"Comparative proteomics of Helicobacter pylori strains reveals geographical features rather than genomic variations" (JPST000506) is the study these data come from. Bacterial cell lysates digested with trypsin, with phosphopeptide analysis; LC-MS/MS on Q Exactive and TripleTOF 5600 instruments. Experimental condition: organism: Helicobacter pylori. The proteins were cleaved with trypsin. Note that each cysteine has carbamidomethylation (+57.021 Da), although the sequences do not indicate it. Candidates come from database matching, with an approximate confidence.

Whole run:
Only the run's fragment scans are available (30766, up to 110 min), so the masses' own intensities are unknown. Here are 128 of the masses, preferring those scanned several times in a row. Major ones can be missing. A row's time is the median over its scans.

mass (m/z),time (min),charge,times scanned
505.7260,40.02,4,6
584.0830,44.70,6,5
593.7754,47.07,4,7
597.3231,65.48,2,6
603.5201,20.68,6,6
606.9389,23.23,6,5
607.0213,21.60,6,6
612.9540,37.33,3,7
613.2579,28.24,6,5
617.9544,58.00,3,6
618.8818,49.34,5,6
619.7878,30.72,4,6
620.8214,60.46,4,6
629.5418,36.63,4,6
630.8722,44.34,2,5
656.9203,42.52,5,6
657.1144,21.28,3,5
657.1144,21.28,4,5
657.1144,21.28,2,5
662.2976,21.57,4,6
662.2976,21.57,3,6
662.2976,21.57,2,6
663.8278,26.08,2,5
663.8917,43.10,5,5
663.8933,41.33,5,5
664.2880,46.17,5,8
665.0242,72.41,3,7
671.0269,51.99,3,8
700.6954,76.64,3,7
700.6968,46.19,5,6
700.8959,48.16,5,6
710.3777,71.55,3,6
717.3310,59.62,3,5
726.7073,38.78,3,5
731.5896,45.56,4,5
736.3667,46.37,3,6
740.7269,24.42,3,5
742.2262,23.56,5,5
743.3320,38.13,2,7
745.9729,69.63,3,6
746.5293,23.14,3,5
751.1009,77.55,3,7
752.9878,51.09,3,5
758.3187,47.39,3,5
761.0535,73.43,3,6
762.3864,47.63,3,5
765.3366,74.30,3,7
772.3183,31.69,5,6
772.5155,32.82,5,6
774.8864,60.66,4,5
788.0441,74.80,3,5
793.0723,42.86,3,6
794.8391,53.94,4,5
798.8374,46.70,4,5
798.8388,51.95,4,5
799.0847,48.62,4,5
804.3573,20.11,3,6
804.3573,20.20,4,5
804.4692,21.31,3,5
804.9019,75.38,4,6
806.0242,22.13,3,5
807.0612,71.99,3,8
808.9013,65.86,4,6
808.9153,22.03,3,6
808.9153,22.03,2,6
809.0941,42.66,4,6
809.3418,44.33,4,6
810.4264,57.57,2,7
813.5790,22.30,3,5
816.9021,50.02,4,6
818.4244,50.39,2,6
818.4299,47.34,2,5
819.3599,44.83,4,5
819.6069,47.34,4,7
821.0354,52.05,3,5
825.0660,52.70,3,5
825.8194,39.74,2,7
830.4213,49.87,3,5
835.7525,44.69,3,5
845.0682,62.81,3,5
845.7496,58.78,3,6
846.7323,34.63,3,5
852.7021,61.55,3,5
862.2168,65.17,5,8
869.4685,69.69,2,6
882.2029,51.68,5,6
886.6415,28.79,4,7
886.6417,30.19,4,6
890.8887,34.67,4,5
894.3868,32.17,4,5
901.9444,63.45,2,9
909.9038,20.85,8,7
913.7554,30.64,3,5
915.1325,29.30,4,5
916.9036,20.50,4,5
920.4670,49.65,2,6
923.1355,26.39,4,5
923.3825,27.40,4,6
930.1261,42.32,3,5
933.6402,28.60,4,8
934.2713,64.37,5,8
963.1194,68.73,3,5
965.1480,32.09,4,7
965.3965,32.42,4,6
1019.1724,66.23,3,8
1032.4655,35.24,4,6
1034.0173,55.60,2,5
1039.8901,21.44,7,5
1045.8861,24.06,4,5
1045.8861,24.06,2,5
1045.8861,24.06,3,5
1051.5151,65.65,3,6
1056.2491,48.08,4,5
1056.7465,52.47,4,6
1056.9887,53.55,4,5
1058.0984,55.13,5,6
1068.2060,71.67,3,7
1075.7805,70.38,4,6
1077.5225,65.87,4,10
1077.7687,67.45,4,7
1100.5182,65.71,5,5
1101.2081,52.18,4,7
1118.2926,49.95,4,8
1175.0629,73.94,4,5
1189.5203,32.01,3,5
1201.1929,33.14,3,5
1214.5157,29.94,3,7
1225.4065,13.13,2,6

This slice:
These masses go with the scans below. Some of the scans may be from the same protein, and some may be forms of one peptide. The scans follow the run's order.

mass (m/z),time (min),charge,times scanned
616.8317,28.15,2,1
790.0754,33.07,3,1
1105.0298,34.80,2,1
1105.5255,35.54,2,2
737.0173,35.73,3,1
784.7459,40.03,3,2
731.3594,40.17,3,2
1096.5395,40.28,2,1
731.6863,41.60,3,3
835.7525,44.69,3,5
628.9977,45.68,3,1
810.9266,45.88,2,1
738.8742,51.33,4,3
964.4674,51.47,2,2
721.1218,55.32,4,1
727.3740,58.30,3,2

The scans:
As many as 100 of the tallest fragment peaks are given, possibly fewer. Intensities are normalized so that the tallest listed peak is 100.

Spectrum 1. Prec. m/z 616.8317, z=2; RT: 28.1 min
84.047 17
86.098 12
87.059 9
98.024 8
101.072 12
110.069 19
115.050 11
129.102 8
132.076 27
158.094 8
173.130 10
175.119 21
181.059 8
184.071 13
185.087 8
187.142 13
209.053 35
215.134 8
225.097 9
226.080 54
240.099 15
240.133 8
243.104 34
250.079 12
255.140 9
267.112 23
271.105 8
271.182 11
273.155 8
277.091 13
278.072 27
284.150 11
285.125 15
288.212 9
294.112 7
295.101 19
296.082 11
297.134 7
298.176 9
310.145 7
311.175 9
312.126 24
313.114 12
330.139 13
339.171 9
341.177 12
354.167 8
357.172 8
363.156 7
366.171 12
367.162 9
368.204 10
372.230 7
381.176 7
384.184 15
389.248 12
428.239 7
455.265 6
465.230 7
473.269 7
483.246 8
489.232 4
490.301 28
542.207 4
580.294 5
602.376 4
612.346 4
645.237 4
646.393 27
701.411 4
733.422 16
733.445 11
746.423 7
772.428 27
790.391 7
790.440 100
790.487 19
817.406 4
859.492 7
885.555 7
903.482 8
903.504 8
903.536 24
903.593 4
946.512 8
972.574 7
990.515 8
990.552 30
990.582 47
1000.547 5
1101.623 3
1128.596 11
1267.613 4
Proposed peptides:
1) NQSLGSGVTTLR	confident, 99%
Protein: Flagellin A (flaA, P0A0S1)
Ions assigned: L/I immonium = 86.098, Q immonium = 101.072, y1-NH3+ = 158.094, y1+ = 175.119, b2-H2O+ = 225.097, b2-NH3+ = 226.080, b2+ = 243.104, y2-NH3+ = 271.182, b3-H2O+ = 312.126, b3-NH3+ = 313.114, b3+ = 330.139, y3-NH3+ = 372.230, y3+ = 389.248, y4-NH3+ = 473.269, y4+ = 490.301, y6+ = 646.393, y7+ = 733.422, y8-H2O+ = 772.428, y8+ = 790.440, y9+ = 903.536, y10+ = 990.552

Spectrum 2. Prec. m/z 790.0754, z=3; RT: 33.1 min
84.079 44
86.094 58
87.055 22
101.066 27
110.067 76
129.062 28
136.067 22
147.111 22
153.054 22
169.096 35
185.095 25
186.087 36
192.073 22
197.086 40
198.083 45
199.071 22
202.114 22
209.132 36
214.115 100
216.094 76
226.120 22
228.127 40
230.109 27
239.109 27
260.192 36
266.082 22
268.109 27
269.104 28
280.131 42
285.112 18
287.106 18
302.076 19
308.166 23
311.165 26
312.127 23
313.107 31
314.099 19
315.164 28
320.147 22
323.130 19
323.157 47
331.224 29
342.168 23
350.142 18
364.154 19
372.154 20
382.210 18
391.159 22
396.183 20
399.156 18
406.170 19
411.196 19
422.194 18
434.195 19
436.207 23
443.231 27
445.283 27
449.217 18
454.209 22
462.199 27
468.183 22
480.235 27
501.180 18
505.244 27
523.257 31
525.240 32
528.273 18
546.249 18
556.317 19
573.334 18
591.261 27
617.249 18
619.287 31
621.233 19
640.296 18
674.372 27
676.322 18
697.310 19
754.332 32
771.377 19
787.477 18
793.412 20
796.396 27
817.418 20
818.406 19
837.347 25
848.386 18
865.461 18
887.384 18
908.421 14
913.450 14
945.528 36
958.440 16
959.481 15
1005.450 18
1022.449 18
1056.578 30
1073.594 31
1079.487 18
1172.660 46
Proposed peptides:
1) VNTNINAM[Oxidation]NAHVQSALTQNALK	confident, 99%
Protein: Flagellin A (flaA, P0A0S1)
Ions assigned: K-NH3 immonium = 84.079, L/I immonium = 86.094, N immonium = 87.055, y1+ = 147.111, b2+ = 214.115, y2+ = 260.192, b3+ = 315.164, y3+ = 331.224, b4-H2O+ = 411.196, y4+ = 445.283, y5-NH3+ = 556.317, y5+ = 573.334, y6+ = 674.372, y7+ = 787.477, y9+ = 945.528, y10-NH3+ = 1056.578, y10+ = 1073.594, y11+ = 1172.660

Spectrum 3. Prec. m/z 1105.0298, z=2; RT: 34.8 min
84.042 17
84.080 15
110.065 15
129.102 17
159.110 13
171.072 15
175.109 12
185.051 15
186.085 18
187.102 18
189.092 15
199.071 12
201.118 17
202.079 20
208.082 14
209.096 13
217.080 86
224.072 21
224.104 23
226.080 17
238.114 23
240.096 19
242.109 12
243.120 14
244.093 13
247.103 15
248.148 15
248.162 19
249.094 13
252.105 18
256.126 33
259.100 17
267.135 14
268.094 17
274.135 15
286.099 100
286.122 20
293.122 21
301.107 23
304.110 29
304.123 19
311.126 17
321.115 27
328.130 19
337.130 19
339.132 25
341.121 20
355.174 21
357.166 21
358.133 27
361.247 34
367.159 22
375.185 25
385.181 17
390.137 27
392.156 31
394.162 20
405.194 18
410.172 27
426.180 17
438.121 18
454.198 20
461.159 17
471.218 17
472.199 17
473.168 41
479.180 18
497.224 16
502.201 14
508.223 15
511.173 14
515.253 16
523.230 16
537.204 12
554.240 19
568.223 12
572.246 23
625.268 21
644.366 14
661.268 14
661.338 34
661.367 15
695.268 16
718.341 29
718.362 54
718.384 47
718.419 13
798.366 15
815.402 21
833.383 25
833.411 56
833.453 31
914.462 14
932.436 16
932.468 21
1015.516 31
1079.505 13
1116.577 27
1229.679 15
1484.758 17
Proposed peptides:
1) TDSVSDGPSALTM[Oxidation]VNGGQDLTK	tentative, 60%
Protein: Flagellin A (flaA, P0A0S1) (or a close relative), if the peptide is right
Ions assigned: K-NH3 immonium = 84.080, y1-H2O+ = 129.102, b2-H2O+ = 199.071, b2+ = 217.080, y2+ = 248.162, b3-H2O+ = 286.099, b3+ = 304.110, y3+ = 361.247, b4-H2O+ = 385.181, b5-H2O+ = 472.199, y6+ = 661.367, y7+ = 718.384, y8-NH3+ = 815.402, y9-NH3+ = 914.462

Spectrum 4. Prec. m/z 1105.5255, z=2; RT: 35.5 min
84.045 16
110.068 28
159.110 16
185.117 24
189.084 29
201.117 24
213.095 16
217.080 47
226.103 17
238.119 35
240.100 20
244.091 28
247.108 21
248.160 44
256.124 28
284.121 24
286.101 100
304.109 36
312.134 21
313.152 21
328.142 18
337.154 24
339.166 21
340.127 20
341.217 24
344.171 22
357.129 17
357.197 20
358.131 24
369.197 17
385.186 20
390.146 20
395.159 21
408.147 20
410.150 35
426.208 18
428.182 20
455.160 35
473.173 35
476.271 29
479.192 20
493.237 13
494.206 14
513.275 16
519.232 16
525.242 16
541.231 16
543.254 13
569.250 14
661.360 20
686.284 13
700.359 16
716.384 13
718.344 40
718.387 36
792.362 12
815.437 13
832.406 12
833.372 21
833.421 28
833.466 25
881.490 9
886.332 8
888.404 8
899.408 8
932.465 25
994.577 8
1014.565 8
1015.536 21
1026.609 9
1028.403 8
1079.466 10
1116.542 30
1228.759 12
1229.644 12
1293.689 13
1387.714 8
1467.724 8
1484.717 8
Proposed peptides:
1) TDSTSNGPSALTM[Oxidation]VNGGQDLTK	leaning, 70%
2) TDSVSDGPSALTM[Oxidation]VNGGQDLTK selected as M+1	doubtful, 20%
The fragments do not clearly separate these candidates.
Protein: a variant or close relative of Flagellin A (flaA, P0A0S1), if the peptide is right
Ions assigned, taking the likeliest candidate: Q-NH3 immonium = 84.045, a2+ = 189.084, b2+ = 217.080, y2+ = 248.160, b3-H2O+ = 286.101, b3+ = 304.109, internal-GPSA = 313.152, y4+ = 476.271, y6+ = 661.360, y7-H2O+ = 700.359, y7+ = 718.387, y8+ = 832.406

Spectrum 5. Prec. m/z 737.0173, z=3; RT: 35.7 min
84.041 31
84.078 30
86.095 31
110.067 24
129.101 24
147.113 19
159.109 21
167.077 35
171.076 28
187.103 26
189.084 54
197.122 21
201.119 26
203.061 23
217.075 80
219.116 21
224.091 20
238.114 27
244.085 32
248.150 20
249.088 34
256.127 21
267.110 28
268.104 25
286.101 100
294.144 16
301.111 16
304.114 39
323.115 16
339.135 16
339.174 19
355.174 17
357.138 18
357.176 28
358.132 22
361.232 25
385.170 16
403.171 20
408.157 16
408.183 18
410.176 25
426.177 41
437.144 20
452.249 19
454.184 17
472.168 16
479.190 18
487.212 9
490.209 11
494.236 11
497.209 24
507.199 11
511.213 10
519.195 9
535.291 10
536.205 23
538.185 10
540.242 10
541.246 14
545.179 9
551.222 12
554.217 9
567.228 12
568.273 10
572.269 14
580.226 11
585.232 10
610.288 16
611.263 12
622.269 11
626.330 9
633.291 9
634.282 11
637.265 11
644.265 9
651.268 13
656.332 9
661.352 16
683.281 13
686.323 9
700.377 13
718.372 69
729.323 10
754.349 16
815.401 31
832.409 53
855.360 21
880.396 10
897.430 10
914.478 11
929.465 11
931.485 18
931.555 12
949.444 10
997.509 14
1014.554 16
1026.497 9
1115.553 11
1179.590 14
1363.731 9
Proposed peptides:
1) TDSVSDGPSALTM[Oxidation]VNGGQDLTK	fairly confident, 90%
Protein: Flagellin A (flaA, P0A0S1) (or a close relative)
Ions assigned: L/I immonium = 86.095, y1-H2O+ = 129.101, y1+ = 147.113, a2+ = 189.084, internal-PSA = 256.127, b3-H2O+ = 286.101, b3+ = 304.114, internal-SDGP = 357.138, internal-QDL = 357.176, b4-H2O+ = 385.170, b5+ = 490.209, y6+ = 661.352, y7+ = 718.372, y8+ = 832.409, y9+ = 931.485

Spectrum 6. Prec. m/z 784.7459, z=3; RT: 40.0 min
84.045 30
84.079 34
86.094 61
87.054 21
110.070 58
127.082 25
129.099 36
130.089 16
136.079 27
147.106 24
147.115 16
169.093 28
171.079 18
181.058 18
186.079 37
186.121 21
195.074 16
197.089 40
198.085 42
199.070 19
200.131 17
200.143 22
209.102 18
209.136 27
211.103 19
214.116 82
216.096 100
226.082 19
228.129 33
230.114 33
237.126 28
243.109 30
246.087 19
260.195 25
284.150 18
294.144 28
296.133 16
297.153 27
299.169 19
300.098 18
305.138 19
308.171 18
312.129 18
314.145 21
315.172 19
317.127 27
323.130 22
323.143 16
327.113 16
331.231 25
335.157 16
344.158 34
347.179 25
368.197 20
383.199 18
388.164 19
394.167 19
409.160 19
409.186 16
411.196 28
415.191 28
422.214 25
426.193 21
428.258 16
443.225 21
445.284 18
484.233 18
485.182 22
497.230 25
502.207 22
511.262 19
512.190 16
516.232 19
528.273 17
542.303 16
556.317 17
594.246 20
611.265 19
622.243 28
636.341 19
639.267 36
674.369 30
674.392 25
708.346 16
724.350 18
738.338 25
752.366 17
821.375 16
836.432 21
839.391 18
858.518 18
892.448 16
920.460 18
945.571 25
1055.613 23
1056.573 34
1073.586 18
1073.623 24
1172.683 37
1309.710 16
Relative to scan 2, this peptide measures about 15.99 Da lighter. Recurring here: scan 2's b2+, b3+, y1+, y2+, y3+, y4+, y10+ and y11+.
Proposed peptides:
1) VNTNINAMNAHVQSALTQNALK	confident, 99%
Protein: Flagellin A (flaA, P0A0S1)
Ions assigned: Q-NH3 immonium = 84.045, H immonium = 110.070, y1-NH3+ = 130.089, y1+ = 147.115, a2+ = 186.121, b2+ = 214.116, y2+ = 260.195, b3-H2O+ = 297.153, b3+ = 315.172, y3+ = 331.231, internal-TQN = 344.158, b4-H2O+ = 411.196, y4-NH3+ = 428.258, y4+ = 445.284, b5+ = 542.303, y5-NH3+ = 556.317, y6+ = 674.392, y8+ = 858.518, y10-H2O+ = 1055.613, y10-NH3+ = 1056.573, y10+ = 1073.586, y11+ = 1172.683

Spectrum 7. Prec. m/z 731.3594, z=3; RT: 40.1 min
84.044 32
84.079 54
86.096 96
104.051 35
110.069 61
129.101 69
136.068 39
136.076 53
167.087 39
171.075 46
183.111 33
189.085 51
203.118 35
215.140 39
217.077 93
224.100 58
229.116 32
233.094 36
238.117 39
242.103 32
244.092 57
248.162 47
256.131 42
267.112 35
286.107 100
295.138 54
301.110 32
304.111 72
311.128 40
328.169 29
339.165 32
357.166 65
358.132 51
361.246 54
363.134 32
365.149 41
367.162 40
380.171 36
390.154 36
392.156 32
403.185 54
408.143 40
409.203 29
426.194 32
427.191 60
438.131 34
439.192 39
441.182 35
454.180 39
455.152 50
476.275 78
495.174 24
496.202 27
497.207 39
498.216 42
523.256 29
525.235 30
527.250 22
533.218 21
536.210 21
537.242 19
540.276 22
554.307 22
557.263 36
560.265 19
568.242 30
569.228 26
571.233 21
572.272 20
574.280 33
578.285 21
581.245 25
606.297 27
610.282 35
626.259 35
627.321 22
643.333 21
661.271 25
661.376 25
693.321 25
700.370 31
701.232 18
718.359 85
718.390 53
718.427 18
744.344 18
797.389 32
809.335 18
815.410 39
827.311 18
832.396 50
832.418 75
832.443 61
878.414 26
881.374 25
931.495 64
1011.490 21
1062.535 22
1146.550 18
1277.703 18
Proposed peptides:
1) TDSVSNGPSALTMVNGGQDLTK	fairly confident, 90%
Protein: Flagellin A (flaA, P0A0S1)
Ions assigned: Q-NH3 immonium = 84.044, L/I immonium = 86.096, M immonium = 104.051, a2+ = 189.085, y2+ = 248.162, internal-PSA = 256.131, b3-H2O+ = 286.107, b3+ = 304.111, y3+ = 361.246, b4+ = 403.185, y4+ = 476.275, y10-NH3++ = 523.256, y6-H2O+ = 643.333, b7+ = 661.271, y7-H2O+ = 700.370, y7+ = 718.359, y8+ = 832.418, y9+ = 931.495, b11-H2O+ = 1011.490, y10+ = 1062.535, y11-NH3+ = 1146.550

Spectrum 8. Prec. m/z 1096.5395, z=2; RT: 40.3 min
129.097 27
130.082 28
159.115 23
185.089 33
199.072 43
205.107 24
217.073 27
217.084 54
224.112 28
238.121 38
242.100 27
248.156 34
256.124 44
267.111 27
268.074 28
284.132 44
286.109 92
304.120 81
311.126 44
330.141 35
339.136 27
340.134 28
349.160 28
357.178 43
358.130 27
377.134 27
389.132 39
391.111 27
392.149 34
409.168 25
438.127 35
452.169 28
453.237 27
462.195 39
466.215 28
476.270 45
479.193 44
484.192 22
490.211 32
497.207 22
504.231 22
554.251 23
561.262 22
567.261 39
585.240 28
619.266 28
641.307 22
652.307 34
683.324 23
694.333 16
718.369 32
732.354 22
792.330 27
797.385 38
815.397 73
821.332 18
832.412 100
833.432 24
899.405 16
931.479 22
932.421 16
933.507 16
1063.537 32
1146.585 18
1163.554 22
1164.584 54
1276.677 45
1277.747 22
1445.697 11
The same neutral mass as scan 7, at another charge and at about the same time. Recurring here: scan 7's y2+, y4+, y7+, y8+ and y9+.
Proposed peptides:
1) TDSVSNGPSALTMVNGGQDLTK	fairly confident, 90%
Protein: Flagellin A (flaA, P0A0S1)
Ions assigned: b2-H2O+ = 199.072, b2+ = 217.084, y2+ = 248.156, y4+ = 476.270, b5+ = 490.211, y7+ = 718.369, y8-NH3+ = 815.397, y8+ = 832.412, y9+ = 931.479, y11+ = 1163.554

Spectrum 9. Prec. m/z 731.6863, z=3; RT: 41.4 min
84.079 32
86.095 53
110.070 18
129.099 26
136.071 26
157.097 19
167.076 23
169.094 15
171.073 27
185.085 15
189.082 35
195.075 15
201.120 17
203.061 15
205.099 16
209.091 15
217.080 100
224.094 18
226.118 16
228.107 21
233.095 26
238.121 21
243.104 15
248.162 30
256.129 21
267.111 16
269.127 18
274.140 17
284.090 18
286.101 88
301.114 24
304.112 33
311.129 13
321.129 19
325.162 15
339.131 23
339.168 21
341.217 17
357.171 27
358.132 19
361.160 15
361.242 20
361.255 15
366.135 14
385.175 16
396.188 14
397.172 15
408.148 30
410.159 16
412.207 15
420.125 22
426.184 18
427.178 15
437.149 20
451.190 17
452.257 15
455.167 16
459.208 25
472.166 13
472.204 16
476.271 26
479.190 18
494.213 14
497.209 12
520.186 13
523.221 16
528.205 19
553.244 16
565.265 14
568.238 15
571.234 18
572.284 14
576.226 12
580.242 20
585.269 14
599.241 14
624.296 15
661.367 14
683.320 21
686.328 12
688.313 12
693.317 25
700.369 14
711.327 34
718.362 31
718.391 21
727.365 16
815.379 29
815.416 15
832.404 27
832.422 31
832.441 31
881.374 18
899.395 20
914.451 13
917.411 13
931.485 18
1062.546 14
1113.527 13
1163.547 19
Compared with scan 5, this peptide measures about 15.99 Da lighter. The peaks in common include that scan's b3+, y7+, y8+ and y9+.
Proposed peptides:
1) TDSVSDGPSALTMVNGGQDLTK	fairly confident, 90%
Protein: Flagellin A (flaA, P0A0S1) (or a close relative)
Ions assigned: K-NH3 immonium = 84.079, L/I immonium = 86.095, b2+ = 217.080, y2+ = 248.162, internal-PSA = 256.129, internal-SVS = 274.140, b3-H2O+ = 286.101, internal-GQD = 301.114, b3+ = 304.112, y3+ = 361.242, b4-H2O+ = 385.175, b5-H2O+ = 472.204, y4+ = 476.271, y7-H2O+ = 700.369, y7+ = 718.362, y8-NH3+ = 815.379, y8+ = 832.422, y9-NH3+ = 914.451, y9+ = 931.485, y10+ = 1062.546, b12-H2O+ = 1113.527

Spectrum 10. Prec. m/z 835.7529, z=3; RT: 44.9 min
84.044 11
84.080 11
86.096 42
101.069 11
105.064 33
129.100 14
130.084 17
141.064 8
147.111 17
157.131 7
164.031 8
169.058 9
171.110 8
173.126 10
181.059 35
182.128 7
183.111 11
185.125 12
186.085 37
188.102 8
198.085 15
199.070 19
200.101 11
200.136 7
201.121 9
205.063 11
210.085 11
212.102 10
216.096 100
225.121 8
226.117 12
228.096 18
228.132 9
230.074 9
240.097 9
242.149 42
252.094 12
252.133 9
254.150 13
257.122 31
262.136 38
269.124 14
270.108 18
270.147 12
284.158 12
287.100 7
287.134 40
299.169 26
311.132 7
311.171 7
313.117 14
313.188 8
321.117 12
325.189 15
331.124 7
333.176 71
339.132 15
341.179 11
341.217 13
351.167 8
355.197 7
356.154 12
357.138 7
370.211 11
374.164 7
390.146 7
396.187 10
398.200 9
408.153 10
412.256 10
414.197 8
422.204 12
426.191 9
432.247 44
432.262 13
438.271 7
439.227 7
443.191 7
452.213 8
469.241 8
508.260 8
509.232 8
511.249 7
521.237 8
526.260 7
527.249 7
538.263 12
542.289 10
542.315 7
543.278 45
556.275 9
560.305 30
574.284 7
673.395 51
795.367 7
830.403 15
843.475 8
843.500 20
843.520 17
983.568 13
Proposed peptides:
1) SQASSLGQAIANTNDGM[Oxidation]GIIQVADK	confident, 99%
Protein: Flagellin A (flaA, P0A0S1)
Ions assigned: Q-NH3 immonium = 84.044, K-NH3 immonium = 84.080, L/I immonium = 86.096, y1-NH3+ = 130.084, y1+ = 147.111, internal-GQ = 186.085, a2+ = 188.102, b2-H2O+ = 198.085, b2-NH3+ = 199.070, internal-QA = 200.101, internal-GM[Oxidation] = 205.063, b2+ = 216.096, internal-QV = 228.132, internal-IQ = 242.149, internal-GQA = 257.122, y2+ = 262.136, b3-H2O+ = 269.124, b3-NH3+ = 270.108, internal-NDG = 287.100, b3+ = 287.134, internal-LGQ = 299.169, internal-TND-H2O = 313.117, internal-QAI = 313.188, internal-TND = 331.124, y3+ = 333.176, internal-IQV = 341.217, b4-H2O+ = 356.154, b4-NH3+ = 357.138, internal-LGQA = 370.211, b4+ = 374.164, internal-GIIQ = 412.256, internal-QVAD = 414.197, y4+ = 432.247, b5-H2O+ = 443.191, y5-H2O+ = 542.289, y5-NH3+ = 543.278, b6-H2O+ = 556.275, y5+ = 560.305, b6+ = 574.284, y6+ = 673.395, b9+ = 830.403, y8+ = 843.500

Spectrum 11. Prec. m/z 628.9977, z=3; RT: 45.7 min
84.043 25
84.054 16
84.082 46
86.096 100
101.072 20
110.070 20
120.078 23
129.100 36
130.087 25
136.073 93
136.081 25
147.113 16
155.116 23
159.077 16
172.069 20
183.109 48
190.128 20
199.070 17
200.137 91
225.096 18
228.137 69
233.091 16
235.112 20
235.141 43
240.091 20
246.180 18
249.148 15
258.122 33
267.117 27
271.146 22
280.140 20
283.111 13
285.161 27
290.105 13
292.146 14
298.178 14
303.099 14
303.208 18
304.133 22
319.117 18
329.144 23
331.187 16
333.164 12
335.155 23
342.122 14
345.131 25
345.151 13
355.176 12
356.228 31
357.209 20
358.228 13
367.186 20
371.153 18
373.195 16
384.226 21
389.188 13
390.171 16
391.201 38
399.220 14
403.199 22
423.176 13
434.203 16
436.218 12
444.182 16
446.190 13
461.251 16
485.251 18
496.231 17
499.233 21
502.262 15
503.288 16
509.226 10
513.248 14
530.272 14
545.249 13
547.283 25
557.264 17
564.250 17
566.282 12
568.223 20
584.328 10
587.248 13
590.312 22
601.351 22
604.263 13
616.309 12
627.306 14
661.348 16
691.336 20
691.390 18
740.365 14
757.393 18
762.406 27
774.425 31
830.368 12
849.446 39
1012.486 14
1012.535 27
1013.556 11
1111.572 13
Proposed peptides:
1) NIYVGNLVYSATSEQVK	confident, 99%
Protein: RNA-binding protein (HG562_02800, A0A083YF93)
Ions assigned: K-NH3 immonium = 84.082, L/I immonium = 86.096, Q immonium = 101.072, y1-NH3+ = 130.087, y1+ = 147.113, a2+ = 200.137, b2+ = 228.137, y2+ = 246.180, internal-GNL = 285.161, y3-NH3+ = 357.209, y7-NH3++ = 373.195, internal-VGNL = 384.226, b3+ = 391.201, internal-TSEQ = 446.190, y4+ = 503.288, b5-NH3+ = 530.272, b5+ = 547.283, y5+ = 590.312, y12-NH3++ = 661.348, b7-NH3+ = 757.393, y7+ = 762.406, b7+ = 774.425, y8+ = 849.446, y9+ = 1012.486, y10+ = 1111.572

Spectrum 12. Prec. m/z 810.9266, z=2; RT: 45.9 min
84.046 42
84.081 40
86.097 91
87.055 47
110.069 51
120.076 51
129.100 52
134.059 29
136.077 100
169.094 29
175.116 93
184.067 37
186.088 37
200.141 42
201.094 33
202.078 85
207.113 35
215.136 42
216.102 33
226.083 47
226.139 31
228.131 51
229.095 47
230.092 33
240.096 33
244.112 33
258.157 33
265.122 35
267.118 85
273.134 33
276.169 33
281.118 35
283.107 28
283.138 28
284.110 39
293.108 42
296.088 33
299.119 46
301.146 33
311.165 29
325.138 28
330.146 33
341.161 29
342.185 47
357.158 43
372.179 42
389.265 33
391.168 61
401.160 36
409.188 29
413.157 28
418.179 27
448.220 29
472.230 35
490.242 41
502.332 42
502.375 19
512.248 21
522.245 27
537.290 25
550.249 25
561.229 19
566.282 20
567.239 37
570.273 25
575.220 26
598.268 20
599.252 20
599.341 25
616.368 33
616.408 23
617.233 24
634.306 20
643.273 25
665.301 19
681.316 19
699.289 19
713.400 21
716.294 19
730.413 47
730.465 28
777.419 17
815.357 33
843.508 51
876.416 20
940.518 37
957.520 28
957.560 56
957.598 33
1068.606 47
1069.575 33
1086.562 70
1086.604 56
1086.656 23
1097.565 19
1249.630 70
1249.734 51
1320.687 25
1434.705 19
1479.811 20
Proposed peptides:
1) VSNAYENLNNLLTR	confident, 99%
Protein: Outer membrane protein (ECC12_04925, A0A438PSY1)
Ions assigned: L/I immonium = 86.097, N immonium = 87.055, Y immonium = 136.077, b2-H2O+ = 169.094, y1+ = 175.116, y2-H2O+ = 258.157, y2+ = 276.169, b3-H2O+ = 283.138, b3+ = 301.146, y4+ = 502.332, y5-NH3+ = 599.341, y5+ = 616.368, y6-NH3+ = 713.400, y6+ = 730.413, y7+ = 843.508, y8-NH3+ = 940.518, y8+ = 957.560, y9-NH3+ = 1069.575, y9+ = 1086.604, y10+ = 1249.630, y11+ = 1320.687

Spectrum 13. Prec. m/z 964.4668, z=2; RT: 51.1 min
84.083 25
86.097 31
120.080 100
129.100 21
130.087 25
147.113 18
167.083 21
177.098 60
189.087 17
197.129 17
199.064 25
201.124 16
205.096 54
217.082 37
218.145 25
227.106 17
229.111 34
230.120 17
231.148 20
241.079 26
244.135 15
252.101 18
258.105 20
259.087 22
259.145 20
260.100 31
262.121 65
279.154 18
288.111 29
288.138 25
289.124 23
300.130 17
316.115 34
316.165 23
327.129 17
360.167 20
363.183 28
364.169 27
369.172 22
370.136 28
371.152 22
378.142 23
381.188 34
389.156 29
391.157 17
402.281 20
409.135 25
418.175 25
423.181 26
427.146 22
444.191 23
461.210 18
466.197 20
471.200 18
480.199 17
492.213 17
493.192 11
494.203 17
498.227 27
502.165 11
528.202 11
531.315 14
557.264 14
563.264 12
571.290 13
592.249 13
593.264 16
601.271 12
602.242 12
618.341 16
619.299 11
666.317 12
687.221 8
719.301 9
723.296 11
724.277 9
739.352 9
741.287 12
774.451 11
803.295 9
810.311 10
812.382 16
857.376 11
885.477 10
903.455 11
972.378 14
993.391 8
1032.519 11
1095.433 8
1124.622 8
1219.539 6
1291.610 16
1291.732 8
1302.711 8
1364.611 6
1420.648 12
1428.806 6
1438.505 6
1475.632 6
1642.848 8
Proposed peptides:
1) GFGFVEMQEEGVSEAIAK	confident, 99%
Protein: RNA-binding protein (HG562_02800, A0A083YF93)
Ions assigned: L/I immonium = 86.097, F immonium = 120.080, y1-H2O+ = 129.100, y1-NH3+ = 130.087, y1+ = 147.113, y2-NH3+ = 201.124, b2+ = 205.096, b3+ = 262.121, internal-EEG = 316.115, y5+ = 531.315, y6+ = 618.341, b6-H2O+ = 619.299, y8+ = 774.451, y9-H2O+ = 885.477, y10+ = 1032.519, y12+ = 1291.610, y13+ = 1420.648

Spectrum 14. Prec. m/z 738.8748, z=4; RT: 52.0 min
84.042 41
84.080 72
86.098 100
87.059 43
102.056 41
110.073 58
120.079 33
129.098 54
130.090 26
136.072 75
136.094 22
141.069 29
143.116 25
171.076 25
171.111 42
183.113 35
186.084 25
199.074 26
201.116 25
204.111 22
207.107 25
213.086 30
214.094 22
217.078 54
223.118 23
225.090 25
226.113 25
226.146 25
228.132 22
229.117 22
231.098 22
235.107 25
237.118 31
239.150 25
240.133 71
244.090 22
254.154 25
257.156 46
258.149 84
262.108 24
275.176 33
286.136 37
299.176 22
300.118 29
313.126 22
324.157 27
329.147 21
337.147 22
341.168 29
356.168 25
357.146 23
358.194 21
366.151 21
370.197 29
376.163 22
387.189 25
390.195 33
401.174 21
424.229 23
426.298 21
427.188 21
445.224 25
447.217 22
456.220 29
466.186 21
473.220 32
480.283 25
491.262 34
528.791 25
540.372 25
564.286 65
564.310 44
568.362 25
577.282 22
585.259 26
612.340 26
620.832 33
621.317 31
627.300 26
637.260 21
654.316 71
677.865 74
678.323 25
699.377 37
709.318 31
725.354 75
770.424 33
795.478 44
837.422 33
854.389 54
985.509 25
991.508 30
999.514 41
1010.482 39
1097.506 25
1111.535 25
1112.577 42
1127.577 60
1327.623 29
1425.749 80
Proposed peptides:
1) KNDSDGRLVAAINAVTSETGVEAYTDQK	fairly confident, 90%
Protein: Flagellin A (flaA, P0A0S1)
Ions assigned: K-NH3 immonium = 84.080, L/I immonium = 86.098, E immonium = 102.056, b3-NH3++ = 171.076, y4-H2O++ = 237.118, y2-NH3+ = 258.149, y2+ = 275.176, internal-ETGV = 387.189, y3+ = 390.195, b4-H2O+ = 427.188, b11++ = 564.286, b12++ = 620.832, y5+ = 654.316, b13++ = 677.865, y6+ = 725.354, y7+ = 854.389, b9+ = 985.509, b20-H2O++ = 991.508, y9+ = 1010.482, y10+ = 1111.535, b11+ = 1127.577, y12+ = 1327.623, b14+ = 1425.749

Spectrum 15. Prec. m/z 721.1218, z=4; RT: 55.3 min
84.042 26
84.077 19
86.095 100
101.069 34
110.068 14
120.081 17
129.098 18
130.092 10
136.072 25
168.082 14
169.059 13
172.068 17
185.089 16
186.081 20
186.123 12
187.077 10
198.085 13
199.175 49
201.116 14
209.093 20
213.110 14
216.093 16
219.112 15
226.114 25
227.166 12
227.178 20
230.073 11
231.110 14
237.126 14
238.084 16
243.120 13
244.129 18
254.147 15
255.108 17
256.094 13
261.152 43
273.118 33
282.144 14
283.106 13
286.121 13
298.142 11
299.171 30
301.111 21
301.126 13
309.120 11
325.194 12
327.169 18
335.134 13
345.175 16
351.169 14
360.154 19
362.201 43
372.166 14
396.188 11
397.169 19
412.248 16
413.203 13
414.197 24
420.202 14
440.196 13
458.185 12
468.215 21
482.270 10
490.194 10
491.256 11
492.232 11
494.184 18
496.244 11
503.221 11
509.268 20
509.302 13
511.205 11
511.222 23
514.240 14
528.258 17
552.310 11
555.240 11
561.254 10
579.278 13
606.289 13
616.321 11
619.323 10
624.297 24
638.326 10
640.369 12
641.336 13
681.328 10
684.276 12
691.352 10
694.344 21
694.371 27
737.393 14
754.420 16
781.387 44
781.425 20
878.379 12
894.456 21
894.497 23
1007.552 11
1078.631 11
Proposed peptides:
1) LIQGLDNIGNTTTYNGQALLSGQFTNK	fairly confident, 90%
Protein: Flagellin A (flaA, P0A0S1)
Ions assigned: Q-NH3 immonium = 84.042, L/I immonium = 86.095, Q immonium = 101.069, F immonium = 120.081, Y immonium = 136.072, b2+ = 227.178, y2-NH3+ = 244.129, internal-GNT-H2O = 255.108, y2+ = 261.152, internal-GNT = 273.118, internal-IQG = 299.171, internal-YNG = 335.134, y3-NH3+ = 345.175, y3+ = 362.201, b4+ = 412.248, internal-QGLD = 414.197, y4-H2O+ = 491.256, y4+ = 509.268, y5-H2O+ = 619.323, b6+ = 640.369, y6+ = 694.344, b7-NH3+ = 737.393, b7+ = 754.420, y7+ = 781.387, y8+ = 894.456, y9+ = 1007.552

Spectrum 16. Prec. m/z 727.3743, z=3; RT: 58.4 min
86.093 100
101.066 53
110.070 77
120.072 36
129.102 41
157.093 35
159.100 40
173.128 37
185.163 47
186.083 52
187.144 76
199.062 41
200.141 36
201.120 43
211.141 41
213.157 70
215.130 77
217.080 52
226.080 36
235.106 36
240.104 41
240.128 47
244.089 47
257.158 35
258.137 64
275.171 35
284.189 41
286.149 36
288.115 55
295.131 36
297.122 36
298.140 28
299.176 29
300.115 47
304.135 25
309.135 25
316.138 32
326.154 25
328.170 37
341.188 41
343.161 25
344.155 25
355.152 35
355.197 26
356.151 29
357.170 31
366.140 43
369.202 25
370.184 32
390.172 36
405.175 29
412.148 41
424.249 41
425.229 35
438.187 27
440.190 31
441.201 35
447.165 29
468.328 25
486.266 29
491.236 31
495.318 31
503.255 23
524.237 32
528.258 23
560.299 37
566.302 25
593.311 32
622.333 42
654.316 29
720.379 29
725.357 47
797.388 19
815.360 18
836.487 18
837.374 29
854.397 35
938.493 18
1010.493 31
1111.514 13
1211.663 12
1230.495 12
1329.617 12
Relative to scan 14, the neutral mass is about 772.37 Da lighter. The peaks in common include that scan's y2+, y5+, y6+, y7+, y9+ and y10+.
Proposed peptides:
1) LVAAINAVTSETGVEAYTDQK	fairly confident, 90%
Protein: Flagellin A (flaA, P0A0S1)
Ions assigned: y1-H2O+ = 129.102, a2+ = 185.163, b2+ = 213.157, y2+ = 275.171, y4+ = 491.236, y5+ = 654.316, y6+ = 725.357, b9-NH3+ = 836.487, y7-NH3+ = 837.374, y7+ = 854.397, y9+ = 1010.493, y10+ = 1111.514

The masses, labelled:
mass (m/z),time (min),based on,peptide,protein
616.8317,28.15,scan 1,NQSLGSGVTTLR,flaA
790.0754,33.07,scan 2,VNTNINAM[Oxidation]NAHVQSALTQNALK,flaA
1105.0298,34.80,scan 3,TDSVSDGPSALTM[Oxidation]VNGGQDLTK (uncertain),"flaA (or a close relative), if the peptide is right"
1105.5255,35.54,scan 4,TDSTSNGPSALTM[Oxidation]VNGGQDLTK (uncertain),"a variant or close relative of flaA, if the peptide is right"
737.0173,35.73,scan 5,TDSVSDGPSALTM[Oxidation]VNGGQDLTK,flaA (or a close relative)
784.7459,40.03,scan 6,VNTNINAMNAHVQSALTQNALK,flaA
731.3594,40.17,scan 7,TDSVSNGPSALTMVNGGQDLTK,flaA
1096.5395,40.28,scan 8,TDSVSNGPSALTMVNGGQDLTK,flaA
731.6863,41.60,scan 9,TDSVSDGPSALTMVNGGQDLTK,flaA (or a close relative)
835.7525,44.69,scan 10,SQASSLGQAIANTNDGM[Oxidation]GIIQVADK,flaA
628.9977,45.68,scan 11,NIYVGNLVYSATSEQVK,RNA-binding protein (A0A083YF93)
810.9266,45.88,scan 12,VSNAYENLNNLLTR,Outer membrane protein (A0A438PSY1)
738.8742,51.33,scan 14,KNDSDGRLVAAINAVTSETGVEAYTDQK,flaA
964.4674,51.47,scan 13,GFGFVEMQEEGVSEAIAK,RNA-binding protein (A0A083YF93)
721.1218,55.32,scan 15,LIQGLDNIGNTTTYNGQALLSGQFTNK,flaA
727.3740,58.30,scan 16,LVAAINAVTSETGVEAYTDQK,flaA

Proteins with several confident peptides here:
- Scans 1, 2, 5, 6, 7, 8, 9, 10, 14, 15 and 16: 8 peptides of Flagellin A (flaA, P0A0S1). These scans cover residues 5-26, 56-80, 119-145, 267-294, 311-332 and 407-418 of its 510 residues. 1 of the peptides could also come from a close relative. Scans 3 and 4 may belong here too.
- Scans 11 and 13: 2 peptides of RNA-binding protein (HG562_02800, A0A083YF93). These scans cover residues 3-19 and 44-61 of its 82 residues.